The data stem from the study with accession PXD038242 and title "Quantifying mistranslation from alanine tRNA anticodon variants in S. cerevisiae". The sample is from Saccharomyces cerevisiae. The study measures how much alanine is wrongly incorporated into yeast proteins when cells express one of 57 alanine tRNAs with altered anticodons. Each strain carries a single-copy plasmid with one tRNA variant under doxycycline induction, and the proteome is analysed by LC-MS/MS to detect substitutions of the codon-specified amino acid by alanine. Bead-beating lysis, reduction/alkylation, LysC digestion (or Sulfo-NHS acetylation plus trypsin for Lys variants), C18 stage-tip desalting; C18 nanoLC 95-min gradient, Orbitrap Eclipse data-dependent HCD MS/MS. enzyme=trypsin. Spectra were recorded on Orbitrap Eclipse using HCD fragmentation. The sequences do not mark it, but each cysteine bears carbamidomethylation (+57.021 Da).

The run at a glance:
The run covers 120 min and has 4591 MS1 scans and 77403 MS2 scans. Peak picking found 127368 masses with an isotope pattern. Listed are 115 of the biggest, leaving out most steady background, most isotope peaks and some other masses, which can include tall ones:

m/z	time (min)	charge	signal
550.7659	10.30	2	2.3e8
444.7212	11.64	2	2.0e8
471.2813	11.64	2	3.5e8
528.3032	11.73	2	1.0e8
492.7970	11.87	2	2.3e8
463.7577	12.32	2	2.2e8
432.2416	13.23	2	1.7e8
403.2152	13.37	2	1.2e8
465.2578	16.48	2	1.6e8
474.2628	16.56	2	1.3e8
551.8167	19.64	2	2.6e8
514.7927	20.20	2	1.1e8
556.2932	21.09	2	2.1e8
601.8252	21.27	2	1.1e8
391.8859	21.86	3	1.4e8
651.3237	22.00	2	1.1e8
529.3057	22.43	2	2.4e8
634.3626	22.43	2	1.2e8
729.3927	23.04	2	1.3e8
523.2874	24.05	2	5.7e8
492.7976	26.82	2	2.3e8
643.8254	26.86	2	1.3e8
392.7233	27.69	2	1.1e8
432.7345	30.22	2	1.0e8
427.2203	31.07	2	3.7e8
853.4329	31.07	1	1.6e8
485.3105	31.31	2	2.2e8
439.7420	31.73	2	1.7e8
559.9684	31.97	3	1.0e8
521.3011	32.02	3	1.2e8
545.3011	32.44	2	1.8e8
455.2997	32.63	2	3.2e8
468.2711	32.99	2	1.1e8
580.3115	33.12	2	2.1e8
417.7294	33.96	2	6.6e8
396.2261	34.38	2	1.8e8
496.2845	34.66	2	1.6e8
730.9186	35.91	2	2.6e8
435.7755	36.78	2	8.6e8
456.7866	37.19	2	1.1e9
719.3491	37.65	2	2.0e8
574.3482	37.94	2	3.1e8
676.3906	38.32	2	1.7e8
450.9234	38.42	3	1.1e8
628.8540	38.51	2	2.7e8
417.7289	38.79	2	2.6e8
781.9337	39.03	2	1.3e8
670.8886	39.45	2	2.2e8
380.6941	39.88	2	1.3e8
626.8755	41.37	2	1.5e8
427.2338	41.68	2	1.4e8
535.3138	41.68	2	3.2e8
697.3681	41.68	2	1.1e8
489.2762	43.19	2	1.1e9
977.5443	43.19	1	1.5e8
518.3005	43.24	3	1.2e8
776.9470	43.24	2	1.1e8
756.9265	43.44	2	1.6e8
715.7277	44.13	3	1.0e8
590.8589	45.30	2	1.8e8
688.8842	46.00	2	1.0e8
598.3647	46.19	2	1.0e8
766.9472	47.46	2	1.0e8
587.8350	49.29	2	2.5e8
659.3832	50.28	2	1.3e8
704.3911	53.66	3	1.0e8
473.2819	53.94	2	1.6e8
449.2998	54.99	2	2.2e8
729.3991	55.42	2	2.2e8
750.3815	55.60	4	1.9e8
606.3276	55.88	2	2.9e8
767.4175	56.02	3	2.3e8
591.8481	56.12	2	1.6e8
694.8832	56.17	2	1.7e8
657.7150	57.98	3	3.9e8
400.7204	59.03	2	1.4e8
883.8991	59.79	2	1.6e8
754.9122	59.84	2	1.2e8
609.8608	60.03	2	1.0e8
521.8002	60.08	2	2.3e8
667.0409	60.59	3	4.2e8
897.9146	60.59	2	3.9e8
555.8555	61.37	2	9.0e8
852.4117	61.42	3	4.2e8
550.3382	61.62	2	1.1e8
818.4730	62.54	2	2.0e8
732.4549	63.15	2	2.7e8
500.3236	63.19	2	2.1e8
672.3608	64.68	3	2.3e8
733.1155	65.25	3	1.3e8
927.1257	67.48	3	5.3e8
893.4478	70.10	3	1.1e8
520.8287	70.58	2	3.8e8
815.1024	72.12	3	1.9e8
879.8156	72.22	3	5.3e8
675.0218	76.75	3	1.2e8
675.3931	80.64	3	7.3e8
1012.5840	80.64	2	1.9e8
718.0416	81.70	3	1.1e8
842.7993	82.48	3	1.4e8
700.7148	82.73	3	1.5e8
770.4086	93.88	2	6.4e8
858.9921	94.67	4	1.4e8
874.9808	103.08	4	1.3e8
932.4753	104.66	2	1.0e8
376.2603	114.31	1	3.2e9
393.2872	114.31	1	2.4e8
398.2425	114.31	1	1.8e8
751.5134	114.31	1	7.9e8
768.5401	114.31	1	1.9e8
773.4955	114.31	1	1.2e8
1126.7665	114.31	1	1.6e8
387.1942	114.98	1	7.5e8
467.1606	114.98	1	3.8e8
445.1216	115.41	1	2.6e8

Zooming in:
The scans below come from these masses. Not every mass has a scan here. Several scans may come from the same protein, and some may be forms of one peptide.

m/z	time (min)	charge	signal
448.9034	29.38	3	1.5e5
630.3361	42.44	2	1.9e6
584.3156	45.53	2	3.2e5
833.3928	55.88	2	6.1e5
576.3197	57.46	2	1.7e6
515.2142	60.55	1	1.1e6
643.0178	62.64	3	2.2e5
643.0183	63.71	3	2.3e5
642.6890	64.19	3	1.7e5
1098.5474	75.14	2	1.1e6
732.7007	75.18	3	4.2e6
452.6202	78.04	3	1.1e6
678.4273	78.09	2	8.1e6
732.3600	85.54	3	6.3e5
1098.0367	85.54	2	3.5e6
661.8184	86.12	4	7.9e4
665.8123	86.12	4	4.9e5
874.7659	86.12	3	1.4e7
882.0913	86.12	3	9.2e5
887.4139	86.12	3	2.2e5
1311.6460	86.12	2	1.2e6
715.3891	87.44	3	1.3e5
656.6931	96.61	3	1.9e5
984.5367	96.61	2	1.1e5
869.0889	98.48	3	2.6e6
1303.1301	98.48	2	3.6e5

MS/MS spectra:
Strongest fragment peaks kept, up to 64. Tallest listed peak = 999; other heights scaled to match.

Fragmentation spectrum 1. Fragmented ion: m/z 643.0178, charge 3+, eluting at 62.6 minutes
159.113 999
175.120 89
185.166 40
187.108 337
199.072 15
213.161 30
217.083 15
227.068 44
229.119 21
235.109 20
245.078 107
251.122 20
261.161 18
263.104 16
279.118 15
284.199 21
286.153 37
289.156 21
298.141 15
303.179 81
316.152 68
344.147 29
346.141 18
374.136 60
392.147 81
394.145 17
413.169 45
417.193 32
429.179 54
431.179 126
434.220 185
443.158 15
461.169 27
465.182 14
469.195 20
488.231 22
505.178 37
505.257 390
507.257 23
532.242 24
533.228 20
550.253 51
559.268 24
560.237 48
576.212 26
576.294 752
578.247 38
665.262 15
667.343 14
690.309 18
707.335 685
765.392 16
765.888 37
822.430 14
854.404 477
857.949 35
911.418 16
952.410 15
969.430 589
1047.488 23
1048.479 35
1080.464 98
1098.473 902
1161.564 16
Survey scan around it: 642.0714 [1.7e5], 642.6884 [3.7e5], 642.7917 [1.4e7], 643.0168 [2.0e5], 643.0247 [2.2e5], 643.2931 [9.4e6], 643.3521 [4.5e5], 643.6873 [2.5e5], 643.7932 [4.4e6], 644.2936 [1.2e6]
Assignments: 175.120 y1, 667.343 y5, 911.418 y7, 1048.479 y8, 1161.564 y9, 765.888 y13++, 822.430 y14++, 857.949 y15++, 213.161 b2, 284.199 b3, 286.153 y2-H2O, 185.166 a2
Top candidate: VLAIGQALIHEN(+0.98)YTVER, 80%
Protein: Carbamoyl phosphate synthase arginine-specific large chain (CPA2, P03965), if the peptide is right

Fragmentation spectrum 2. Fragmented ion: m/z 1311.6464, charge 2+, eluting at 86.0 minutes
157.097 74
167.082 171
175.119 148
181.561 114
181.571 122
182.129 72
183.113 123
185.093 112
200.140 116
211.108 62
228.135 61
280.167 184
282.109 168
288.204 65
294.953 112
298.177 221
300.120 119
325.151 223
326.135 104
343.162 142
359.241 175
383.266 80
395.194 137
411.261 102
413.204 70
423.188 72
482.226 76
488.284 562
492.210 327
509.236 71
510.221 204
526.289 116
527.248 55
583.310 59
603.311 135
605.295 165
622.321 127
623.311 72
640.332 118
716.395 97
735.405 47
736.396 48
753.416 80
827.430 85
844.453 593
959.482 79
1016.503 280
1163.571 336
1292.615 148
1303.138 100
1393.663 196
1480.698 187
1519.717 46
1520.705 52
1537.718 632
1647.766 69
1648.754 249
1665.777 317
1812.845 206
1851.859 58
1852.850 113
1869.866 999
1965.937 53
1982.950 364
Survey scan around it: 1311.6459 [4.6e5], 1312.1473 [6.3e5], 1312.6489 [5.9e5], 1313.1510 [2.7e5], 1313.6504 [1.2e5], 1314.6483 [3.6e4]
Assignments: 175.119 y1, 288.204 y2, 359.241 y3, 488.284 y4, 603.311 y5, 716.395 y6, 844.453 y7, 959.482 y8, 1016.503 y9, 1163.571 y10, 1292.615 y11, 1393.663 y12, 1480.698 y13, 1537.718 y14, 1665.777 y15, 1812.845 y16, 1869.866 y17, 1982.950 y18, 228.135 b2, 343.162 b3, 527.248 b5, 640.332 b6, 753.416 b7, 827.430 y7-NH3, 1519.717 y14-H2O, 1647.766 y15-H2O, 1648.754 y15-NH3, 1851.859 y17-H2O, 1852.850 y17-NH3, 1965.937 y18-NH3, 211.108 b2-NH3, 325.151 b3-H2O, 326.135 b3-NH3, 423.188 b4-NH3, 509.236 b5-H2O, 510.221 b5-NH3, 622.321 b6-H2O, 623.311 b6-NH3, 735.405 b7-H2O, 736.396 b7-NH3, 200.140 a2, 1303.138 precursor-NH3++, 157.097 int PS-CO, 167.082 int PS-H2O, 185.093 int PS, 280.167 int PSL-H2O, 282.109 int DPS-H2O, 298.177 int PSL, 300.120 int DPS, 411.261 int PSLL, 413.204 int DPSL
Top candidate: QVDPSLLGFQGSTEFGDQLDEALR, 99%
Protein: Carbamoyl phosphate synthase arginine-specific large chain (CPA2, P03965)

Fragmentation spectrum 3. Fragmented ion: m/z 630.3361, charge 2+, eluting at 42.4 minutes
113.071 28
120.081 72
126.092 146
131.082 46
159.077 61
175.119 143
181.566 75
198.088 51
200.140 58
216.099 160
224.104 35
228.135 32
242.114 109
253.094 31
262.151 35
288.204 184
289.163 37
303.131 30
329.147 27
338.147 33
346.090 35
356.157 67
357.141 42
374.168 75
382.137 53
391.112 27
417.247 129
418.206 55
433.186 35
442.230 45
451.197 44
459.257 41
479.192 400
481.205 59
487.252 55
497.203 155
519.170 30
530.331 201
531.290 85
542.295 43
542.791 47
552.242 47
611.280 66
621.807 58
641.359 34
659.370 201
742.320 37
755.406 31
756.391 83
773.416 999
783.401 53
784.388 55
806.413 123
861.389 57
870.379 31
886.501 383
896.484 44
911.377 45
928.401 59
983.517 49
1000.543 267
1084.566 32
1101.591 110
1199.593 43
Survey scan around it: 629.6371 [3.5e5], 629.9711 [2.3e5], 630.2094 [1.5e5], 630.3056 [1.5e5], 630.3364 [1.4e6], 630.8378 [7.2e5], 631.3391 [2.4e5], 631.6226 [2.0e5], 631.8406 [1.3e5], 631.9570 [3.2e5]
Assignments: 175.119 y1, 288.204 y2, 417.247 y3, 530.331 y4, 659.370 y5, 773.416 y6, 886.501 y7, 1000.543 y8, 1101.591 y9, 159.077 b2, 374.168 b4, 487.252 b5, 641.359 y5-H2O, 755.406 y6-H2O, 756.391 y6-NH3, 983.517 y8-NH3, 1084.566 y9-NH3, 542.295 y9-H2O++, 542.791 y9-NH3++, 242.114 b3-H2O, 356.157 b4-H2O, 357.141 b4-NH3, 131.082 a2, 459.257 a5, 198.088 int TN-H2O, 200.140 int NI-CO, 216.099 int TN, 228.135 int NI, 303.131 int STN
Top candidate: ASTNINELEIR, 99%
Protein: Carbamoyl phosphate synthase arginine-specific large chain (CPA2, P03965)

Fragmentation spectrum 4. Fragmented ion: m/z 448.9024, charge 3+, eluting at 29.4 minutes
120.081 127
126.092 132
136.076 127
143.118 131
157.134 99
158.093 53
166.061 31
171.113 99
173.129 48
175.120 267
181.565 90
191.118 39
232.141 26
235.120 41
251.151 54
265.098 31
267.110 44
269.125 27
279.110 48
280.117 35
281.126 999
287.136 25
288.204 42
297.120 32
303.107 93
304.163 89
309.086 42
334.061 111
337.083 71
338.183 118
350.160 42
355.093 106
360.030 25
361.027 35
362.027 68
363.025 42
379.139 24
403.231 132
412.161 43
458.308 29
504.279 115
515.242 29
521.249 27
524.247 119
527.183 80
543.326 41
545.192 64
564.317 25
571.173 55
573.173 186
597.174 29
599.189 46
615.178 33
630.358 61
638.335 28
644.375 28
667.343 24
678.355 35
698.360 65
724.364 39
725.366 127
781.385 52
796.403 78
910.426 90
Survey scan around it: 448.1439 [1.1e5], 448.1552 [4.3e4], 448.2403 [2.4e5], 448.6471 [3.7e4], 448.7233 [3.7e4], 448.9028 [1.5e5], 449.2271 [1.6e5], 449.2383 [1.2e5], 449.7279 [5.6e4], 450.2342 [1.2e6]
Assignments: 175.120 y1, 304.163 y2, 403.231 y3, 504.279 y4, 667.343 y5, 781.385 y6, 910.426 y7, 524.247 y8++, 564.317 b5, 678.355 b6, 158.093 y1-NH3, 287.136 y2-NH3, 515.242 y8-H2O++, 157.134 a2, 136.076 imm. Y
Top candidate: ALIHENYTVER, 99%
Protein: Carbamoyl phosphate synthase arginine-specific large chain (CPA2, P03965)

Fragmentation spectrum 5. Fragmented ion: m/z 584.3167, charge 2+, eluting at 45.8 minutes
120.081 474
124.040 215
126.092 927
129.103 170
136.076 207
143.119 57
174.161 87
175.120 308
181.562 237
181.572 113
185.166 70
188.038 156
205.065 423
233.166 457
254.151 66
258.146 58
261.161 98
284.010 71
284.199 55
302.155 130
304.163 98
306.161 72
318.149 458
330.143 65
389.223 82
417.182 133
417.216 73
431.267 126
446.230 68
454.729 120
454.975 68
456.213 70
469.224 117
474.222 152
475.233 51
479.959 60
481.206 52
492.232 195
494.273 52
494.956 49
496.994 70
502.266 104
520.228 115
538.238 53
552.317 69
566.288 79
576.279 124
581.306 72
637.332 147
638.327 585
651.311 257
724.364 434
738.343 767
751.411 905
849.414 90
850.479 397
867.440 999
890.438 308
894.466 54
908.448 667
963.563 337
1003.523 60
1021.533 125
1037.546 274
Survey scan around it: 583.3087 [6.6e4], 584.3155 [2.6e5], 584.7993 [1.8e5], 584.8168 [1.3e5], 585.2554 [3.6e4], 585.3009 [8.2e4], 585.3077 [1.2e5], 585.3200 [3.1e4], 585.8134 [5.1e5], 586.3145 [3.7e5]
Assignments: 175.120 y1, 494.273 y4, 581.306 y5, 638.327 y6, 751.411 y7, 850.479 y8, 963.563 y9, 205.065 b2, 318.149 b3, 417.216 b4, 254.151 b3-CH4SO, 389.223 a4, 552.317 precursor-CH4SO++, 258.146 int LGS, 136.076 imm. Y
Top candidate: GM(+15.99)LVLGSGVYR, 99%
Protein: Carbamoyl phosphate synthase arginine-specific large chain (CPA2, P03965)

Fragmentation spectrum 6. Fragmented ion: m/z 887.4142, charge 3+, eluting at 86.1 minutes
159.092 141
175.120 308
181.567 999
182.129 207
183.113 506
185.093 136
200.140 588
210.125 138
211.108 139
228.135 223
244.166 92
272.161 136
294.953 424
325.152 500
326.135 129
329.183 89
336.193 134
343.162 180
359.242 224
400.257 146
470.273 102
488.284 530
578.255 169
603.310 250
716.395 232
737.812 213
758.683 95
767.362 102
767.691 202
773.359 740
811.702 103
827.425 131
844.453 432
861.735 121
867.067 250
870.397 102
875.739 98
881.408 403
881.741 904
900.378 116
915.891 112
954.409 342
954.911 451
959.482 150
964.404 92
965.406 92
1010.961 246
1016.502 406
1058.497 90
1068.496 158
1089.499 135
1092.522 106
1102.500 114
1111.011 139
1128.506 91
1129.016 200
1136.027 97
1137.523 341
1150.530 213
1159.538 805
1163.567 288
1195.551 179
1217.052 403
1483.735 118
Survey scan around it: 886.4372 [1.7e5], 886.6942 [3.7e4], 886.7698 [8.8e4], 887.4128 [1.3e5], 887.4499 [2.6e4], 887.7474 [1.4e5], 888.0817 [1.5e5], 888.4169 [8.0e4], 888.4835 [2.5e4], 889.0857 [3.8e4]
Relative to scan 2, this peptide measures about 37.94 Da heavier. Shared peaks include that scan's y3, y4, y5, y6, y7, y8, y9 and y10.
Assignments: 175.120 y1, 359.242 y3, 488.284 y4, 603.310 y5, 716.395 y6, 844.453 y7, 959.482 y8, 1016.502 y9, 1163.567 y10, 954.409 y17++, 1010.961 y18++, 1111.011 y20++, 1159.538 y21++, 773.359 y21+++, 1217.052 y22++, 811.702 y22+++, 228.135 b2, 343.162 b3, 470.273 y4-H2O, 827.425 y7-NH3, 1058.497 y19-H2O++, 1102.500 y20-NH3++, 1150.530 y21-H2O++, 210.125 b2-H2O, 211.108 b2-NH3, 325.152 b3-H2O, 326.135 b3-NH3, 200.140 a2, 881.408 precursor-H2O+++, 881.741 precursor-NH3+++, 185.093 int PS, 954.911 y17++ 13C
Top candidate: QVDPSLLGFQGSTEFGDQLDEALR with a calcium ion in place of two protons (+37.947 Da) (unlocalised), 90%
Protein: Carbamoyl phosphate synthase arginine-specific large chain (CPA2, P03965)

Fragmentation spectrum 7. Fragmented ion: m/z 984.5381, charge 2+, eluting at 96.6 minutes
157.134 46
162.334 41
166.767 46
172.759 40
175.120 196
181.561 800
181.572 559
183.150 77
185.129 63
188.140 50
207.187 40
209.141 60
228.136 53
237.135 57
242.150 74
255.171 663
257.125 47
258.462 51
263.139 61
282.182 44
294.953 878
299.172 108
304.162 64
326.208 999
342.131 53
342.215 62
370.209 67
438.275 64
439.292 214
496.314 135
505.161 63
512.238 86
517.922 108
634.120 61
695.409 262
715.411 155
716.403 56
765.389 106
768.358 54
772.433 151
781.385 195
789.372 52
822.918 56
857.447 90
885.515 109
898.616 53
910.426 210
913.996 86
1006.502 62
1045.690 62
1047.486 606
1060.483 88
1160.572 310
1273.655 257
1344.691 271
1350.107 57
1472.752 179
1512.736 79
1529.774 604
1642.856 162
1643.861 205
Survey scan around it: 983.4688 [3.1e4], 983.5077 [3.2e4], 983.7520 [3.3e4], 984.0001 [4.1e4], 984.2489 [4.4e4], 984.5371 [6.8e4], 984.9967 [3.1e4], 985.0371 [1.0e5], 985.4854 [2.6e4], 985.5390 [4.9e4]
Against scan 4, this peptide measures about 623.38 Da heavier. The peaks in common include that scan's y1, y2, y6 and y7.
Assignments: 175.120 y1, 304.162 y2, 781.385 y6, 910.426 y7, 1047.486 y8, 1160.572 y9, 1273.655 y10, 1344.691 y11, 1472.752 y12, 1529.774 y13, 765.389 y13++, 1642.856 y14, 857.447 y15++, 913.996 y16++, 255.171 b2, 326.208 b3, 439.292 b4, 496.314 b5, 695.409 b7, 1512.736 y13-NH3, 157.134 int LA-CO, 185.129 int LA, 242.150 int AIG, 257.125 int GQA, 299.172 int IGQ, 370.209 int AIGQ, 1643.861 y14 13C
Top candidate: (+42.01)-VLAIGQALIHENYTVER, 90%
Protein: Carbamoyl phosphate synthase arginine-specific large chain (CPA2, P03965)

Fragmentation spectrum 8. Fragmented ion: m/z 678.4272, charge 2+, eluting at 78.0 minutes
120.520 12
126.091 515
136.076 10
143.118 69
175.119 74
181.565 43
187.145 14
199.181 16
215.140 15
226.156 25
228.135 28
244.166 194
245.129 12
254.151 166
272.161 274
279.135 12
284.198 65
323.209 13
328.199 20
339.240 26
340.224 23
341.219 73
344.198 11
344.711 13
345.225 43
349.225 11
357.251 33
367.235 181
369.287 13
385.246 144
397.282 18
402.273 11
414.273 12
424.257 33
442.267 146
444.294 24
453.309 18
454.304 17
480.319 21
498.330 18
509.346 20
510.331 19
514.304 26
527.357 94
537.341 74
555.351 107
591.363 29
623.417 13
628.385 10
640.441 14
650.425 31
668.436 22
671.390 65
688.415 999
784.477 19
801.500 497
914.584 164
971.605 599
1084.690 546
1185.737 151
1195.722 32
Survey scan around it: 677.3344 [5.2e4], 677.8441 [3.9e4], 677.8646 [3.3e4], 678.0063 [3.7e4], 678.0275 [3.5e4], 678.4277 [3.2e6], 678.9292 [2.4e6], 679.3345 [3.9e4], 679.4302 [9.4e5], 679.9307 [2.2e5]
Assignments: 175.119 y1, 345.225 y2, 444.294 y3, 591.363 y4, 688.415 y5, 344.711 y5++, 801.500 y6, 914.584 y7, 971.605 y8, 1084.690 y9, 1185.737 y10, 272.161 b2, 385.246 b3, 442.267 b4, 555.351 b5, 668.436 b6, 328.199 y2-NH3, 671.390 y5-NH3, 784.477 y6-NH3, 254.151 b2-H2O, 367.235 b3-H2O, 424.257 b4-H2O, 537.341 b5-H2O, 650.425 b6-H2O, 143.118 a1, 244.166 a2, 357.251 a3, 414.273 a4, 527.357 a5, 640.441 a6, 187.145 int TL-CO, 215.140 int TL, 245.129 int PF, 284.198 int LGI, 344.198 int PFV, 397.282 int LGII, 514.304 int PFVK(+42.01), 126.091 imm. K(ac)-NH3
Top candidate: K(+42.01)TLGIIPFVK(+42.01)R, 90%
Protein: Carbamoyl phosphate synthase arginine-specific large chain (CPA2, P03965)

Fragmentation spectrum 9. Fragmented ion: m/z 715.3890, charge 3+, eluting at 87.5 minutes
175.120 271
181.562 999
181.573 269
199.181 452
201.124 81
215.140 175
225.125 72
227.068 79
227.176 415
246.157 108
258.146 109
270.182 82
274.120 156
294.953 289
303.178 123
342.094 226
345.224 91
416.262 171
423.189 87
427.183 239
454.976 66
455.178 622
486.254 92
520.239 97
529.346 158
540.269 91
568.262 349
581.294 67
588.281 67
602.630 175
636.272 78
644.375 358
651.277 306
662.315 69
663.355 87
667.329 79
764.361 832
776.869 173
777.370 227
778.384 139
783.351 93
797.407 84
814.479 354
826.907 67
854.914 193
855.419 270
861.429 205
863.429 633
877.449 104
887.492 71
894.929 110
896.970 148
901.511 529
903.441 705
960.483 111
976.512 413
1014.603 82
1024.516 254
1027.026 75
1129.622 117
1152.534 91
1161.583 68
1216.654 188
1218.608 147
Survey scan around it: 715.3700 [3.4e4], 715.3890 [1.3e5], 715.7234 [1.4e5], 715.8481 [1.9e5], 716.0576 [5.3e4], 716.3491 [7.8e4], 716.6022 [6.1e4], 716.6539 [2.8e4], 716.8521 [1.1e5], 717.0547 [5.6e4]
Assignments: 175.120 y1, 303.178 y2, 416.262 y3, 529.346 y4, 644.375 y5, 814.479 y6, 901.511 y7, 1014.603 y8, 1129.622 y9, 1216.654 y10, 225.125 b2-H2O, 540.269 b5-H2O, 797.407 b7-H2O, 976.512 b17-H2O++, 215.140 a2, 486.254 int ESVK(+42.01)
Top candidate: ELESVK(+42.01)SLSDLSK(+42.01)DLLQR, 90%
Protein: Carbamoyl phosphate synthase arginine-specific large chain (CPA2, P03965)

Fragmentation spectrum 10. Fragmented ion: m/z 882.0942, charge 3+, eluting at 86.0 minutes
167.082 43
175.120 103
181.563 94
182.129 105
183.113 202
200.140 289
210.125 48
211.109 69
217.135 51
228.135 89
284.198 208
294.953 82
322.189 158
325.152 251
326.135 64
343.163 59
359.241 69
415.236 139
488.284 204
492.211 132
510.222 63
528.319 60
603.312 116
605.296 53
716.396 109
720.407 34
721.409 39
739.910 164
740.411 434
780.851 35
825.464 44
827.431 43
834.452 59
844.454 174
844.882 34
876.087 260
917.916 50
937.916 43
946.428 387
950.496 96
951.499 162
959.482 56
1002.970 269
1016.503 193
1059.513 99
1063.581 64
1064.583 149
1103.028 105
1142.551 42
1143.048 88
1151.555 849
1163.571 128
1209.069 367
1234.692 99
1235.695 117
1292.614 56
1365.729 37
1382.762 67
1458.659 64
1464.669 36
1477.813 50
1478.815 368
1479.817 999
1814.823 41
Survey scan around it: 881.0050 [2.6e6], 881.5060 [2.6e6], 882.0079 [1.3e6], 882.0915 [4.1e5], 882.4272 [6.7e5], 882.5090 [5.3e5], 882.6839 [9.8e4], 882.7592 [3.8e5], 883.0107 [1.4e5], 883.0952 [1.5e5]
Against scan 2, the neutral mass is about 21.98 Da heavier. Recurring here: that scan's y3, y4, y5, y6, y7, y8, y9 and y10.
Assignments: 175.120 y1, 359.241 y3, 488.284 y4, 603.312 y5, 716.396 y6, 844.454 y7, 959.482 y8, 1016.503 y9, 1163.571 y10, 917.916 y16++, 946.428 y17++, 1002.970 y18++, 1059.513 y19++, 1103.028 y20++, 1151.555 y21++, 1209.069 y22++, 228.135 b2, 343.163 b3, 827.431 y7-NH3, 937.916 y17-NH3++, 1142.551 y21-H2O++, 1143.048 y21-NH3++, 210.125 b2-H2O, 211.109 b2-NH3, 325.152 b3-H2O, 326.135 b3-NH3, 510.222 b5-NH3, 1464.669 b14-NH3, 200.140 a2, 876.087 precursor-H2O+++, 284.198 int LLG
Top candidate: QVDPSLLGFQGSTEFGDQLDEALR and a sodium ion in place of a proton (+21.982 Da), position not fixed by the fragments, 90%
Protein: Carbamoyl phosphate synthase arginine-specific large chain (CPA2, P03965)

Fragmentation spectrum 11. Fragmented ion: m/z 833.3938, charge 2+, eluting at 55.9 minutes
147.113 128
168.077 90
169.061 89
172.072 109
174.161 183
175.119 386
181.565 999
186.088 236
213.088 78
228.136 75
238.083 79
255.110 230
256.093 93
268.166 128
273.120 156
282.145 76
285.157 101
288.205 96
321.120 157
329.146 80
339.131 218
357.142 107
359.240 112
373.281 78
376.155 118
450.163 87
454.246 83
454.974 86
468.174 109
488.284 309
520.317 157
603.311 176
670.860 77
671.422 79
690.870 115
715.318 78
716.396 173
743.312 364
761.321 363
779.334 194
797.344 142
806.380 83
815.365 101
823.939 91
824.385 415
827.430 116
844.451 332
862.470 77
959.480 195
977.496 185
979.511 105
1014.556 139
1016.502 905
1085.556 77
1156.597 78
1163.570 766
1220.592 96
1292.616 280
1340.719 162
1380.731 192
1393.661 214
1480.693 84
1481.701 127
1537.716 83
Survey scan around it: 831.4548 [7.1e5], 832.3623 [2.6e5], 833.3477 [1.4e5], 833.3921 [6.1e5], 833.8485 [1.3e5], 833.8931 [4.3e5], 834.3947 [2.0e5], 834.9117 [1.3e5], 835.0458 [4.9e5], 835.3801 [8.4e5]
Compared with scan 2, this peptide measures about 956.51 Da lighter. The peaks in common include scan 2's y7, y8, y9, y10, y11, y12, y13 and y14.
Assignments: 175.119 y1, 288.205 y2, 359.240 y3, 488.284 y4, 603.311 y5, 716.396 y6, 844.451 y7, 959.480 y8, 1016.502 y9, 1163.570 y10, 1292.616 y11, 1393.661 y12, 1480.693 y13, 1537.716 y14, 186.088 b2, 273.120 b3, 827.430 y7-NH3, 168.077 b2-H2O, 169.061 b2-NH3, 255.110 b3-H2O, 256.093 b3-NH3, 357.142 b4-NH3, 824.385 precursor-H2O++, 1481.701 y13 13C
Top candidate: QGSTEFGDQLDEALR, 99%
Protein: Carbamoyl phosphate synthase arginine-specific large chain (CPA2, P03965)

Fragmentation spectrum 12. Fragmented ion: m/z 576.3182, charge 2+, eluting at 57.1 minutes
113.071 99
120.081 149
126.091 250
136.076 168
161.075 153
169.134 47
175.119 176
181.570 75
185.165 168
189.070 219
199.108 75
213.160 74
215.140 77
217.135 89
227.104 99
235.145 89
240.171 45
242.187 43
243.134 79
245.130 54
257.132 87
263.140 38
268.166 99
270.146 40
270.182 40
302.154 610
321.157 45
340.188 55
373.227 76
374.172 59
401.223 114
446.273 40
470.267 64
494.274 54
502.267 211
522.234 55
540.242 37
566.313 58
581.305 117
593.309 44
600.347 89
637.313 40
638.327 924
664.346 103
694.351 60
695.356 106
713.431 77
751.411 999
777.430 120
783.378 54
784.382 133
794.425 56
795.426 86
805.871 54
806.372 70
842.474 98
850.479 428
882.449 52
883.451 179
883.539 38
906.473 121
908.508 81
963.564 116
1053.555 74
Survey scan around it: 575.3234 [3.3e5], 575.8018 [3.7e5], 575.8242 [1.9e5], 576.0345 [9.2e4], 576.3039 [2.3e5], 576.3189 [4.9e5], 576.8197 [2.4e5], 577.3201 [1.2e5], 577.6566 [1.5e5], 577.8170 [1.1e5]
Relative to scan 5, this peptide measures about 16.00 Da lighter. Recurring here: that scan's y1, y4, y5, y6, y7, y8 and y9. Moved by the same mass: that scan's b2 to 189.070, b3 to 302.154, b4 to 401.223.
Assignments: 175.119 y1, 494.274 y4, 581.305 y5, 638.327 y6, 751.411 y7, 850.479 y8, 963.564 y9, 189.070 b2, 302.154 b3, 401.223 b4, 321.157 y2-NH3, 161.075 a2, 373.227 a4, 185.165 int LV-CO, 213.160 int LV, 235.145 int VY-CO, 263.140 int VY, 270.182 int VLG, 136.076 imm. Y
Top candidate: GMLVLGSGVYR, 99%
Protein: Carbamoyl phosphate synthase arginine-specific large chain (CPA2, P03965)

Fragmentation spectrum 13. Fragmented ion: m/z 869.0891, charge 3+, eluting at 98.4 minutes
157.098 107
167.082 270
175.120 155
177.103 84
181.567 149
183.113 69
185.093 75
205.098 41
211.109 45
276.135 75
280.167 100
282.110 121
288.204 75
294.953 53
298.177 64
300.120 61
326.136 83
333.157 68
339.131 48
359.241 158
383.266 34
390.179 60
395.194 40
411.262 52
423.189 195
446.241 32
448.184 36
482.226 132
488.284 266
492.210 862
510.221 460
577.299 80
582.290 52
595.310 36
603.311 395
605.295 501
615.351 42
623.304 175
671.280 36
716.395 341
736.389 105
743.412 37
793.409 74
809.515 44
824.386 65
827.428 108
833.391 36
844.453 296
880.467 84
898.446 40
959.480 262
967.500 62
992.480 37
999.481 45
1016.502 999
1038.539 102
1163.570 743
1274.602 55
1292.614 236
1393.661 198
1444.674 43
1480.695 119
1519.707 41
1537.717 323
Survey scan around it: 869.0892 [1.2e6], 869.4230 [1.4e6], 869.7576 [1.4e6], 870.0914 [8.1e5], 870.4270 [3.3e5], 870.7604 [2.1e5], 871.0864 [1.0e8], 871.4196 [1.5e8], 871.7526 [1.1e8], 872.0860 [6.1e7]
Compared with scan 2, this peptide measures about 17.03 Da lighter. Recurring here: that scan's y7, y8, y9, y10, y11, y12, y13 and y14. Moved by the same mass: that scan's b2 to 211.109, b3 to 326.136, b5 to 510.221, b6 to 623.304, b7 to 736.389.
Assignments: 175.120 y1, 288.204 y2, 359.241 y3, 488.284 y4, 603.311 y5, 716.395 y6, 844.453 y7, 959.480 y8, 1016.502 y9, 1163.570 y10, 582.290 y10++, 1292.614 y11, 1393.661 y12, 1480.695 y13, 1537.717 y14, 833.391 y15++, 211.109 b2, 326.136 b3, 423.189 b4, 510.221 b5, 623.304 b6, 736.389 b7, 793.409 b8, 827.428 y7-NH3, 999.481 y9-NH3, 1274.602 y11-H2O, 1519.707 y14-H2O, 824.386 y15-H2O++, 492.210 b5-H2O, 605.295 b6-H2O, 183.113 a2, 395.194 a4, 482.226 a5, 595.310 a6, 157.098 int PS-CO, 167.082 int PS-H2O, 177.103 int GF-CO, 185.093 int PS, 205.098 int GF, 276.135 int FQ, 280.167 int PSL-H2O, 282.110 int DPS-H2O, 298.177 int PSL, 300.120 int DPS, 333.157 int GFQ, 390.179 int GFQG, 411.262 int PSLL, 446.241 int LGFQ, 448.184 int FGDQ, 615.351 int PSLLGF
Top candidate: (-17.03)-QVDPSLLGFQGSTEFGDQLDEALR, 99%
Protein: Carbamoyl phosphate synthase arginine-specific large chain (CPA2, P03965)

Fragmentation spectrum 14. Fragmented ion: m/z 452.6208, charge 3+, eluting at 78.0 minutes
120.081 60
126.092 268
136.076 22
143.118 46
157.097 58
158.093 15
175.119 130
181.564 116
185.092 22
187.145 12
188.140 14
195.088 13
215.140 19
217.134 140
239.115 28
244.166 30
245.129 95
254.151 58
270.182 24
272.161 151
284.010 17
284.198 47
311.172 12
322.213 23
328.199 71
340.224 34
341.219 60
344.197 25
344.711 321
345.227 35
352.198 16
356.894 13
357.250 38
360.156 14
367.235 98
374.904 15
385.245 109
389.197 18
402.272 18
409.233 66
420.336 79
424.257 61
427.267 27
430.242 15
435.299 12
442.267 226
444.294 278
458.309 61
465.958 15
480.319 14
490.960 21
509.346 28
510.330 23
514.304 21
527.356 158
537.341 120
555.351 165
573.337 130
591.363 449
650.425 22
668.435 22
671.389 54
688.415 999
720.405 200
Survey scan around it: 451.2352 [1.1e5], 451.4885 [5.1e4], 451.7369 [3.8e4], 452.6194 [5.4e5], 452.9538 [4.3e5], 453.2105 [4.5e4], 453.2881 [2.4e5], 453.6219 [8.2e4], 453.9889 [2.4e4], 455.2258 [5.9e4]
The same neutral mass as scan 8, at another charge and at about the same time. Recurring here: scan 8's b5, b6, y1, y2, y3, y4, y5 and y5++.
Assignments: 175.119 y1, 345.227 y2, 444.294 y3, 591.363 y4, 688.415 y5, 344.711 y5++, 272.161 b2, 385.245 b3, 442.267 b4, 555.351 b5, 668.435 b6, 158.093 y1-NH3, 328.199 y2-NH3, 427.267 y3-NH3, 671.389 y5-NH3, 254.151 b2-H2O, 367.235 b3-H2O, 424.257 b4-H2O, 537.341 b5-H2O, 650.425 b6-H2O, 143.118 a1, 244.166 a2, 357.250 a3, 527.356 a5, 187.145 int TL-CO, 215.140 int TL, 217.134 int PF-CO, 245.129 int PF, 270.182 int VK(+42.01), 284.198 int LGI, 344.197 int PFV, 514.304 int PFVK(+42.01), 120.081 imm. F, 126.092 imm. K(ac)-NH3
Top candidate: K(+42.01)TLGIIPFVK(+42.01)R, 90%
Protein: Carbamoyl phosphate synthase arginine-specific large chain (CPA2, P03965)

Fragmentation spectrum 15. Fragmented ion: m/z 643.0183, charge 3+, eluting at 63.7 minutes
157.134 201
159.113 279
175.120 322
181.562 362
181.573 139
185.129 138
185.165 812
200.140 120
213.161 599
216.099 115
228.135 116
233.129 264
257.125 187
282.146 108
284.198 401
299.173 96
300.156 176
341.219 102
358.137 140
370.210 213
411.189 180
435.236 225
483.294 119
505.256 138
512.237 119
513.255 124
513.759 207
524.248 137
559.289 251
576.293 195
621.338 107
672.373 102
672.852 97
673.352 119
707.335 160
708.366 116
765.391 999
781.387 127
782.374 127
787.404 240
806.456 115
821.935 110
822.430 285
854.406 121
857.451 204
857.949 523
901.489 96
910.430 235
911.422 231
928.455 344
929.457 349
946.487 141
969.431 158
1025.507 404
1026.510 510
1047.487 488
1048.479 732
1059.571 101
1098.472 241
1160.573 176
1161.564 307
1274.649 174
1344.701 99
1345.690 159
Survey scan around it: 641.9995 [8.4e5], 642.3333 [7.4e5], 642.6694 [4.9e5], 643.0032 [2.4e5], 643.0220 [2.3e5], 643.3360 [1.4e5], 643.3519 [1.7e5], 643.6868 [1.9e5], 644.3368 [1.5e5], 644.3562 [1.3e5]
Assignments: 175.120 y1, 781.387 y6, 910.430 y7, 1047.487 y8, 524.248 y8++, 1160.573 y9, 1344.701 y11, 672.852 y11++, 765.391 y13++, 821.935 y14++, 857.451 y15++, 213.161 b2, 284.198 b3, 185.165 a2, 257.125 int GQA, 299.173 int IGQ, 370.210 int AIGQ, 673.352 y11++ 13C, 822.430 y14++ 13C, 857.949 y15++ 13C
Top candidate: VLAIGQALIHENYTVER isolated at M+1, 70%; VLAIGQ(+0.98)ALIHENYTVER, 5%
The 1 Da shift has two readings: isotope or deamidation.
Protein: Carbamoyl phosphate synthase arginine-specific large chain (CPA2, P03965), if the peptide is right

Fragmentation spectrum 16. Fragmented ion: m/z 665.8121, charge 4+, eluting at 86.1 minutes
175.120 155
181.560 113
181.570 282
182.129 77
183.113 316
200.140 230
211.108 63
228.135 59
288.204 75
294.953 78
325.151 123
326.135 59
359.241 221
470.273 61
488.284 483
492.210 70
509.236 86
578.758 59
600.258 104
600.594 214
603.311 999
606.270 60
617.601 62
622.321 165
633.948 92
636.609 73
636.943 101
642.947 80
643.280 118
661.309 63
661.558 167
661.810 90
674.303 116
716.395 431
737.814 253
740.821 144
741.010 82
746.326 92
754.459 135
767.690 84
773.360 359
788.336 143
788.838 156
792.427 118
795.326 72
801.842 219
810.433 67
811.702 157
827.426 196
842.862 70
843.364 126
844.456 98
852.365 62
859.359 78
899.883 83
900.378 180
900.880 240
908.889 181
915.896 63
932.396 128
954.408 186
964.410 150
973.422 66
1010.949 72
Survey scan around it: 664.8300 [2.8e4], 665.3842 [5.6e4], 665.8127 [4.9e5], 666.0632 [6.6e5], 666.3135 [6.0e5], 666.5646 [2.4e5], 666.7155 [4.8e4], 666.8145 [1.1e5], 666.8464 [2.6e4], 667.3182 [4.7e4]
The same neutral mass as scan 6, at another charge and at about the same time. Shared peaks include scan 6's y1, y3, y4, y5, y6, y7, y17++ and y18++.
Assignments: 175.120 y1, 288.204 y2, 359.241 y3, 488.284 y4, 603.311 y5, 716.395 y6, 844.456 y7, 788.336 y14++, 852.365 y15++, 954.408 y17++, 1010.949 y18++, 228.135 b2, 810.433 b8, 470.273 y4-H2O, 827.426 y7-NH3, 843.364 y15-H2O++, 211.108 b2-NH3, 325.151 b3-H2O, 326.135 b3-NH3, 509.236 b5-H2O, 622.321 b6-H2O, 792.427 b8-H2O, 200.140 a2, 661.309 precursor-H2O++++, 661.558 precursor-NH3++++, 661.810 precursor-NH3++++ 13C, 788.838 y14++ 13C
Top candidate: QVDPSLLGFQGSTEFGDQLDEALR and a calcium ion in place of two protons (+37.947 Da), position not fixed by the fragments, 90%
Protein: Carbamoyl phosphate synthase arginine-specific large chain (CPA2, P03965)

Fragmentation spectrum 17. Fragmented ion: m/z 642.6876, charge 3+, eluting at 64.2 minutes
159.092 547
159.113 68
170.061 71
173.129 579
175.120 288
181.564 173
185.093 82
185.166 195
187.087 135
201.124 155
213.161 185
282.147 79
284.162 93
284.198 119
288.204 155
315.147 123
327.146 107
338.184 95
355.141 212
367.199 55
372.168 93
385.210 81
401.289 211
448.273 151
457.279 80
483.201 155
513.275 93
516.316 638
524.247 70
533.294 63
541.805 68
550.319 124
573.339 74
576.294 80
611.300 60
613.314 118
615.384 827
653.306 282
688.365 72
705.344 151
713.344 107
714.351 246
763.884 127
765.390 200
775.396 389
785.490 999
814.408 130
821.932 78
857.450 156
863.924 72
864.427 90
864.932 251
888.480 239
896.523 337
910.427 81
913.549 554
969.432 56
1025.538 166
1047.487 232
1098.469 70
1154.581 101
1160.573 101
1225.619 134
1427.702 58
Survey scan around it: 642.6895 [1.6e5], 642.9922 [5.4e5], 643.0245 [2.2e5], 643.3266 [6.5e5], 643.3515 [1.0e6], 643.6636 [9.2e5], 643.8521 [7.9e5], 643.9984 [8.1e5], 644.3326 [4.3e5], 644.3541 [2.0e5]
Compared with scan 7, this peptide measures about 42.02 Da lighter. Recurring here: that scan's y1, y7, y8, y9, y13++ and y15++.
Assignments: 175.120 y1, 910.427 y7, 1047.487 y8, 524.247 y8++, 1160.573 y9, 765.390 y13++, 821.932 y14++, 857.450 y15++, 213.161 b2, 284.198 b3, 573.339 b11++, 185.166 a2
Top candidate: VLAIGQALIHENYTVER, 90%
Protein: Carbamoyl phosphate synthase arginine-specific large chain (CPA2, P03965)

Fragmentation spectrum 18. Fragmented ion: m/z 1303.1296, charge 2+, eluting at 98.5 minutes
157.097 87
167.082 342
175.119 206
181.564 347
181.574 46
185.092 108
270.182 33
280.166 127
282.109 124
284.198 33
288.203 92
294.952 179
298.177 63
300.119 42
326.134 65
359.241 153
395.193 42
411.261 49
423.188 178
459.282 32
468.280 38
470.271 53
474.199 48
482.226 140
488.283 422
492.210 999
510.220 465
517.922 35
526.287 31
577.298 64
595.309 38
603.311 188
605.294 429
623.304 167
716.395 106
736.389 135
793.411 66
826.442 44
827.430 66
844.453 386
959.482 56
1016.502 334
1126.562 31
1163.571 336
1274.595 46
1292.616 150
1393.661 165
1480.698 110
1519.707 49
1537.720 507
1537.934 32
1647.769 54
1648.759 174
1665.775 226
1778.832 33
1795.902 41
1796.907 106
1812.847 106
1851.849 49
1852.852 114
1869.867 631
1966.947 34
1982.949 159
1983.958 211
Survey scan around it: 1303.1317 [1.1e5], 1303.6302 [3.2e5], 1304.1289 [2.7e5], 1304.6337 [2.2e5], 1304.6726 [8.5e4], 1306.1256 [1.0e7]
Same neutral mass as scan 13, in a different charge state and at about the same time. The peaks in common include that scan's y7, y8, y9, y10, y11, y12, y13 and y14.
Assignments: 175.119 y1, 288.203 y2, 359.241 y3, 488.283 y4, 603.311 y5, 716.395 y6, 844.453 y7, 959.482 y8, 1016.502 y9, 1163.571 y10, 1292.616 y11, 1393.661 y12, 1480.698 y13, 1537.720 y14, 1665.775 y15, 1812.847 y16, 1869.867 y17, 1982.949 y18, 326.134 b3, 423.188 b4, 510.220 b5, 623.304 b6, 736.389 b7, 793.411 b8, 470.271 y4-H2O, 826.442 y7-H2O, 827.430 y7-NH3, 1274.595 y11-H2O, 1519.707 y14-H2O, 1647.769 y15-H2O, 1648.759 y15-NH3, 1851.849 y17-H2O, 1852.852 y17-NH3, 492.210 b5-H2O, 605.294 b6-H2O, 395.193 a4, 482.226 a5, 595.309 a6, 157.097 int PS-CO, 167.082 int PS-H2O, 185.092 int PS, 280.166 int PSL-H2O, 282.109 int DPS-H2O, 284.198 int LLG, 298.177 int PSL, 300.119 int DPS, 411.261 int PSLL, 468.280 int PSLLG, 1983.958 y18 13C
Top candidate: (-17.03)-QVDPSLLGFQGSTEFGDQLDEALR, 99%
Protein: Carbamoyl phosphate synthase arginine-specific large chain (CPA2, P03965)

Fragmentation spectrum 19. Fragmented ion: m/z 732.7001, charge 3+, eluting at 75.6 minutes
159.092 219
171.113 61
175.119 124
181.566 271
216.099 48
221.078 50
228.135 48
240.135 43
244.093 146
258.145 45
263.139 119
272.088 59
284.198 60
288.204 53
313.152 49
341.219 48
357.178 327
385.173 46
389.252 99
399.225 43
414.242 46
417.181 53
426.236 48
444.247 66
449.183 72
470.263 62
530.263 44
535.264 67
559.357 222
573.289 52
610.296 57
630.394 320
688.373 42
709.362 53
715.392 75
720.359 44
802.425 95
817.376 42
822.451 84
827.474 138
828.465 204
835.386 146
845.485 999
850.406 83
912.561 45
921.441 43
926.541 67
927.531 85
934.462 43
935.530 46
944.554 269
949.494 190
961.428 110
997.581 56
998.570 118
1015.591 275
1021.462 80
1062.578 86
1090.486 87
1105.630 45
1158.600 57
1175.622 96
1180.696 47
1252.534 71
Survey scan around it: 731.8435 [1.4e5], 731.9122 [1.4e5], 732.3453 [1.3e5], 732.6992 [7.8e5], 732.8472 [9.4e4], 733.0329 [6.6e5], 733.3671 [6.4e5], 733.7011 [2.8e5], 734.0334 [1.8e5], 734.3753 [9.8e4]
Assignments: 175.119 y1, 288.204 y2, 389.252 y3, 559.357 y4, 630.394 y5, 845.485 y7, 944.554 y8, 1015.591 y9, 1175.622 y10, 171.113 b2, 258.145 b3, 444.247 b5, 573.289 b6, 720.359 b7, 835.386 b8, 1021.462 b9, 1252.534 b11, 827.474 y7-H2O, 828.465 y7-NH3, 414.242 y7-H2O++, 926.541 y8-H2O, 927.531 y8-NH3, 997.581 y9-H2O, 998.570 y9-NH3, 1158.600 y10-NH3, 240.135 b3-H2O, 426.236 b5-H2O, 817.376 b8-H2O, 216.099 int NT, 449.183 int FDW, 159.092 imm. W
Top candidate: IGSSVEFDWCAVNTAK(+42.01)TLR, 99%
Protein: Carbamoyl phosphate synthase arginine-specific large chain (CPA2, P03965)

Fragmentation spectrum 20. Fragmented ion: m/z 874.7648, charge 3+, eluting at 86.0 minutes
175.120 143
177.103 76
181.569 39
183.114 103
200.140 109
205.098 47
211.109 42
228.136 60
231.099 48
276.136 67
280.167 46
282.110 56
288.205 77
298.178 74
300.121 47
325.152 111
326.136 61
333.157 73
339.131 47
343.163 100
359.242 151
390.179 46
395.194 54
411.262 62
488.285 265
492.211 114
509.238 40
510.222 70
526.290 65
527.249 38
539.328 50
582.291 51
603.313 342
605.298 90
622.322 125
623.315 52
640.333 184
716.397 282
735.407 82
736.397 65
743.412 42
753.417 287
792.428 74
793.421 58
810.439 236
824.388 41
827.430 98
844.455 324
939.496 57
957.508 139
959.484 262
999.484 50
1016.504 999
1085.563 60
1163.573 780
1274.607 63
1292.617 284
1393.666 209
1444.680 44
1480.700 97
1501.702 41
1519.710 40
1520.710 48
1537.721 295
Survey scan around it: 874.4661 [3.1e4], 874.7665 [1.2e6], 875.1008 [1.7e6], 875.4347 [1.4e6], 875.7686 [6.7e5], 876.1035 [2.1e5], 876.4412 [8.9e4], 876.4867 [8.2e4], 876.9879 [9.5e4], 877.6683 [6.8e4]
The same neutral mass as scan 2, at another charge and at about the same time. Recurring here: that scan's y7, y8, y9, y10, y11, y12, y13 and y14.
Assignments: 175.120 y1, 288.205 y2, 359.242 y3, 488.285 y4, 603.313 y5, 716.397 y6, 844.455 y7, 959.484 y8, 1016.504 y9, 1163.573 y10, 582.291 y10++, 1292.617 y11, 1393.666 y12, 1480.700 y13, 1537.721 y14, 228.136 b2, 343.163 b3, 527.249 b5, 640.333 b6, 753.417 b7, 810.439 b8, 957.508 b9, 1085.563 b10, 827.430 y7-NH3, 999.484 y9-NH3, 1274.607 y11-H2O, 1519.710 y14-H2O, 824.388 y15-H2O++, 211.109 b2-NH3, 325.152 b3-H2O, 326.136 b3-NH3, 509.238 b5-H2O, 510.222 b5-NH3, 622.322 b6-H2O, 735.407 b7-H2O, 736.397 b7-NH3, 792.428 b8-H2O, 939.496 b9-H2O, 200.140 a2, 177.103 int GF-CO, 205.098 int GF, 231.099 int TE, 276.136 int FQ, 280.167 int PSL-H2O, 282.110 int DPS-H2O, 298.178 int PSL, 300.121 int DPS, 333.157 int GFQ, 390.179 int GFQG, 411.262 int PSLL, 1520.710 y14-H2O 13C
Top candidate: QVDPSLLGFQGSTEFGDQLDEALR, 99%
Protein: Carbamoyl phosphate synthase arginine-specific large chain (CPA2, P03965)

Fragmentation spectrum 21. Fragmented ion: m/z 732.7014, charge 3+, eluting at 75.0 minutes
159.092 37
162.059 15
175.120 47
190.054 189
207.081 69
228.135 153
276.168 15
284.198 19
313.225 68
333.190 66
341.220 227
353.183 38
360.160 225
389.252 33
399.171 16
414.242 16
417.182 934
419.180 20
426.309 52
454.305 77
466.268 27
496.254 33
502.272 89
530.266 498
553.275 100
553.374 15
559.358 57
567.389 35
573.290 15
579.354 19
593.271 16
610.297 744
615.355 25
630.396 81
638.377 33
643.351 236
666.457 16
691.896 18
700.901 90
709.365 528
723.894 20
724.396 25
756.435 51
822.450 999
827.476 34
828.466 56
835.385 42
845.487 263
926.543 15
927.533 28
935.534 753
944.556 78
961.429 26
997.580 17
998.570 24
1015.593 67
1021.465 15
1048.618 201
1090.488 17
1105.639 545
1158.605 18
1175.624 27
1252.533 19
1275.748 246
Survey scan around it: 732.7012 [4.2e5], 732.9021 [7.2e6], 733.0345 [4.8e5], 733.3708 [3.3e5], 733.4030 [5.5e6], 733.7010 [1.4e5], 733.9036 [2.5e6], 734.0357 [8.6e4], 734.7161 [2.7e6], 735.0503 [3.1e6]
Same precursor as scan 19. The peaks in common include scan 19's y1, y3, y4, y5, y7, y8, y9 and y10.
Assignments: 175.120 y1, 389.252 y3, 559.358 y4, 630.396 y5, 845.487 y7, 944.556 y8, 1015.593 y9, 1175.624 y10, 573.290 b6, 835.385 b8, 1021.465 b9, 1252.533 b11, 827.476 y7-H2O, 828.466 y7-NH3, 414.242 y7-H2O++, 926.543 y8-H2O, 927.533 y8-NH3, 997.580 y9-H2O, 998.570 y9-NH3, 1158.605 y10-NH3, 159.092 imm. W
Top candidate: IGSSVEFDWCAVNTAK(+42.01)TLR, 90%
Protein: Carbamoyl phosphate synthase arginine-specific large chain (CPA2, P03965)

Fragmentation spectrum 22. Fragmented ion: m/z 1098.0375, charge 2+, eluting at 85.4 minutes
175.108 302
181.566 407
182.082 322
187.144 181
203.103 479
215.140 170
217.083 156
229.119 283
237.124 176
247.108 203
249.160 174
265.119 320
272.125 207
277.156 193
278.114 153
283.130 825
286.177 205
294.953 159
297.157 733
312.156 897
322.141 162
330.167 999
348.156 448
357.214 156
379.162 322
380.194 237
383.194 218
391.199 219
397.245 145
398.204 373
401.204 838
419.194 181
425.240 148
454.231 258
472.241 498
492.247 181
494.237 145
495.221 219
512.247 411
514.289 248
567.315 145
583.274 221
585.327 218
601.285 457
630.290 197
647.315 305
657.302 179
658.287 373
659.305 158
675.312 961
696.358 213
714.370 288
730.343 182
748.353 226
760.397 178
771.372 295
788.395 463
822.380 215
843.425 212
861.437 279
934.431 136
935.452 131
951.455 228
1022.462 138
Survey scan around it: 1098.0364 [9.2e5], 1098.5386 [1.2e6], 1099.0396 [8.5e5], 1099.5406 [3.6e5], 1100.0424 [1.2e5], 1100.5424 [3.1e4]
Assignments: 182.082 y1, 283.130 y2, 229.119 b2, 330.167 b3, 514.289 b5, 585.327 b6, 714.370 b7, 861.437 b8, 265.119 y2-H2O, 312.156 b3-H2O, 425.240 b4-H2O, 567.315 b6-H2O, 696.358 b7-H2O, 843.425 b8-H2O, 272.125 int AAE, 286.177 int TLA, 297.157 int PAQ, 348.156 int AEF, 357.214 int TLAA, 379.162 int TNY, 391.199 int NYL, 398.204 int PAQT, 401.204 int DTLA, 419.194 int AAEF, 492.247 int TNYL, 512.247 int PAQTN, 675.312 int PAQTNY
Top candidate: IDTLAAEFPAQTNYLYTTY, 90%
Protein: Carbamoyl phosphate synthase arginine-specific large chain (CPA2, P03965)

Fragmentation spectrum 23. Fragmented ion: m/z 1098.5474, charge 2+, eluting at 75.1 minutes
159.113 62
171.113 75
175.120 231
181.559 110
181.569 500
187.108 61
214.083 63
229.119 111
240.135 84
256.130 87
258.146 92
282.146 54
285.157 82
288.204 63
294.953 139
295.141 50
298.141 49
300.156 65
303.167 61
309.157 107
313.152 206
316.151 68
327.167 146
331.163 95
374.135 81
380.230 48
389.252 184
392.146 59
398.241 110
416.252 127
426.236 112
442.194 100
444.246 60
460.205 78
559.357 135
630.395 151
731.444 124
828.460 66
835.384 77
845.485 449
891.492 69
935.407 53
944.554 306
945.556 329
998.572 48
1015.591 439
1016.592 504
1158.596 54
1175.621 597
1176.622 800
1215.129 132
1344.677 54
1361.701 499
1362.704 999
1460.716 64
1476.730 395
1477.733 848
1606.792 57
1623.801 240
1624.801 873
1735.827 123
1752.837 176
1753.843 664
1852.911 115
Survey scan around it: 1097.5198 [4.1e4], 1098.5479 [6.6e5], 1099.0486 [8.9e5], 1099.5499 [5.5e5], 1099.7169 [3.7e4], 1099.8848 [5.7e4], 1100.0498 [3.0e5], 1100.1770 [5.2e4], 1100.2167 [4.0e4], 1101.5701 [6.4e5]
Same neutral mass as scan 19, at another charge. Recurring here: scan 19's y2, y3, y4, y5, y7, y8, y9 and y10.
Assignments: 175.120 y1, 288.204 y2, 389.252 y3, 559.357 y4, 630.395 y5, 731.444 y6, 845.485 y7, 944.554 y8, 1015.591 y9, 1175.621 y10, 1361.701 y11, 1476.730 y12, 1623.801 y13, 1752.837 y14, 171.113 b2, 258.146 b3, 444.246 b5, 835.384 b8, 828.460 y7-NH3, 998.572 y9-NH3, 1158.596 y10-NH3, 1344.677 y11-NH3, 1735.827 y14-NH3, 240.135 b3-H2O, 327.167 b4-H2O, 426.236 b5-H2O, 416.252 a5, 285.157 int AVN, 298.141 int SVE-H2O, 316.151 int SVE, 331.163 int GSSV, 374.135 int EFD-H2O, 392.146 int EFD, 945.556 y8 13C, 1016.592 y9 13C, 1176.622 y10 13C
Top candidate: IGSSVEFDWCAVNTAK(+42.01)TLR, 99%
Protein: Carbamoyl phosphate synthase arginine-specific large chain (CPA2, P03965)

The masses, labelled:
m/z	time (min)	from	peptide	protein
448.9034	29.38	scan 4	ALIHENYTVER	CPA2
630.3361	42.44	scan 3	ASTNINELEIR	CPA2
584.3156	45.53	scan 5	GM(+15.99)LVLGSGVYR	CPA2
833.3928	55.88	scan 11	QGSTEFGDQLDEALR	CPA2
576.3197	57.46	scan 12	GMLVLGSGVYR	CPA2
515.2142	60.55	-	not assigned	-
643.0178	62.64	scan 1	VLAIGQALIHEN(+0.98)YTVER (uncertain)	CPA2, if the peptide is right
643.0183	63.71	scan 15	VLAIGQALIHENYTVER isolated at M+1 (uncertain)	CPA2, if the peptide is right
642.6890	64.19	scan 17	VLAIGQALIHENYTVER	CPA2
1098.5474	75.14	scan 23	IGSSVEFDWCAVNTAK(+42.01)TLR	CPA2
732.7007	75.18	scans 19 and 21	IGSSVEFDWCAVNTAK(+42.01)TLR	CPA2
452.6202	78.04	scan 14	K(+42.01)TLGIIPFVK(+42.01)R	CPA2
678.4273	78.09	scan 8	K(+42.01)TLGIIPFVK(+42.01)R	CPA2
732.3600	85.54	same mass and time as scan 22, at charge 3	IDTLAAEFPAQTNYLYTTY	CPA2
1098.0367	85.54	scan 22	IDTLAAEFPAQTNYLYTTY	CPA2
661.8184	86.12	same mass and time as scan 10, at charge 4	QVDPSLLGFQGSTEFGDQLDEALR and a sodium ion in place of a proton (+21.982 Da), position not fixed by the fragments	CPA2
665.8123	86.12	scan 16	QVDPSLLGFQGSTEFGDQLDEALR with a calcium ion in place of two protons (+37.947 Da); the site is not settled	CPA2
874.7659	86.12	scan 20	QVDPSLLGFQGSTEFGDQLDEALR	CPA2
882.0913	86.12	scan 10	QVDPSLLGFQGSTEFGDQLDEALR, carrying a sodium ion in place of a proton (+21.982 Da) at an undetermined site	CPA2
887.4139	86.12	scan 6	QVDPSLLGFQGSTEFGDQLDEALR plus a calcium ion in place of two protons (+37.947 Da), site not determined	CPA2
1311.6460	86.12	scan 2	QVDPSLLGFQGSTEFGDQLDEALR	CPA2
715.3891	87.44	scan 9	ELESVK(+42.01)SLSDLSK(+42.01)DLLQR	CPA2
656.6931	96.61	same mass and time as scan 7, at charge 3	(+42.01)-VLAIGQALIHENYTVER	CPA2
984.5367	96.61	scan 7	(+42.01)-VLAIGQALIHENYTVER	CPA2
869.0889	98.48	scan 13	(-17.03)-QVDPSLLGFQGSTEFGDQLDEALR	CPA2
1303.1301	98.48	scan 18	(-17.03)-QVDPSLLGFQGSTEFGDQLDEALR	CPA2

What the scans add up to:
- Scans 2, 3, 4, 5, 6, 7, 8, 9, 10, 11, 12, 13, 14, 16, 17, 18, 19, 20, 21, 22 and 23: 10 peptides of Carbamoyl phosphate synthase arginine-specific large chain (CPA2, P03965). These scans cover residues 418-441, 448-464, 488-505, 524-534, 538-567 and 580-609 of its 1118 residues. Scans 1 and 15 may belong here too.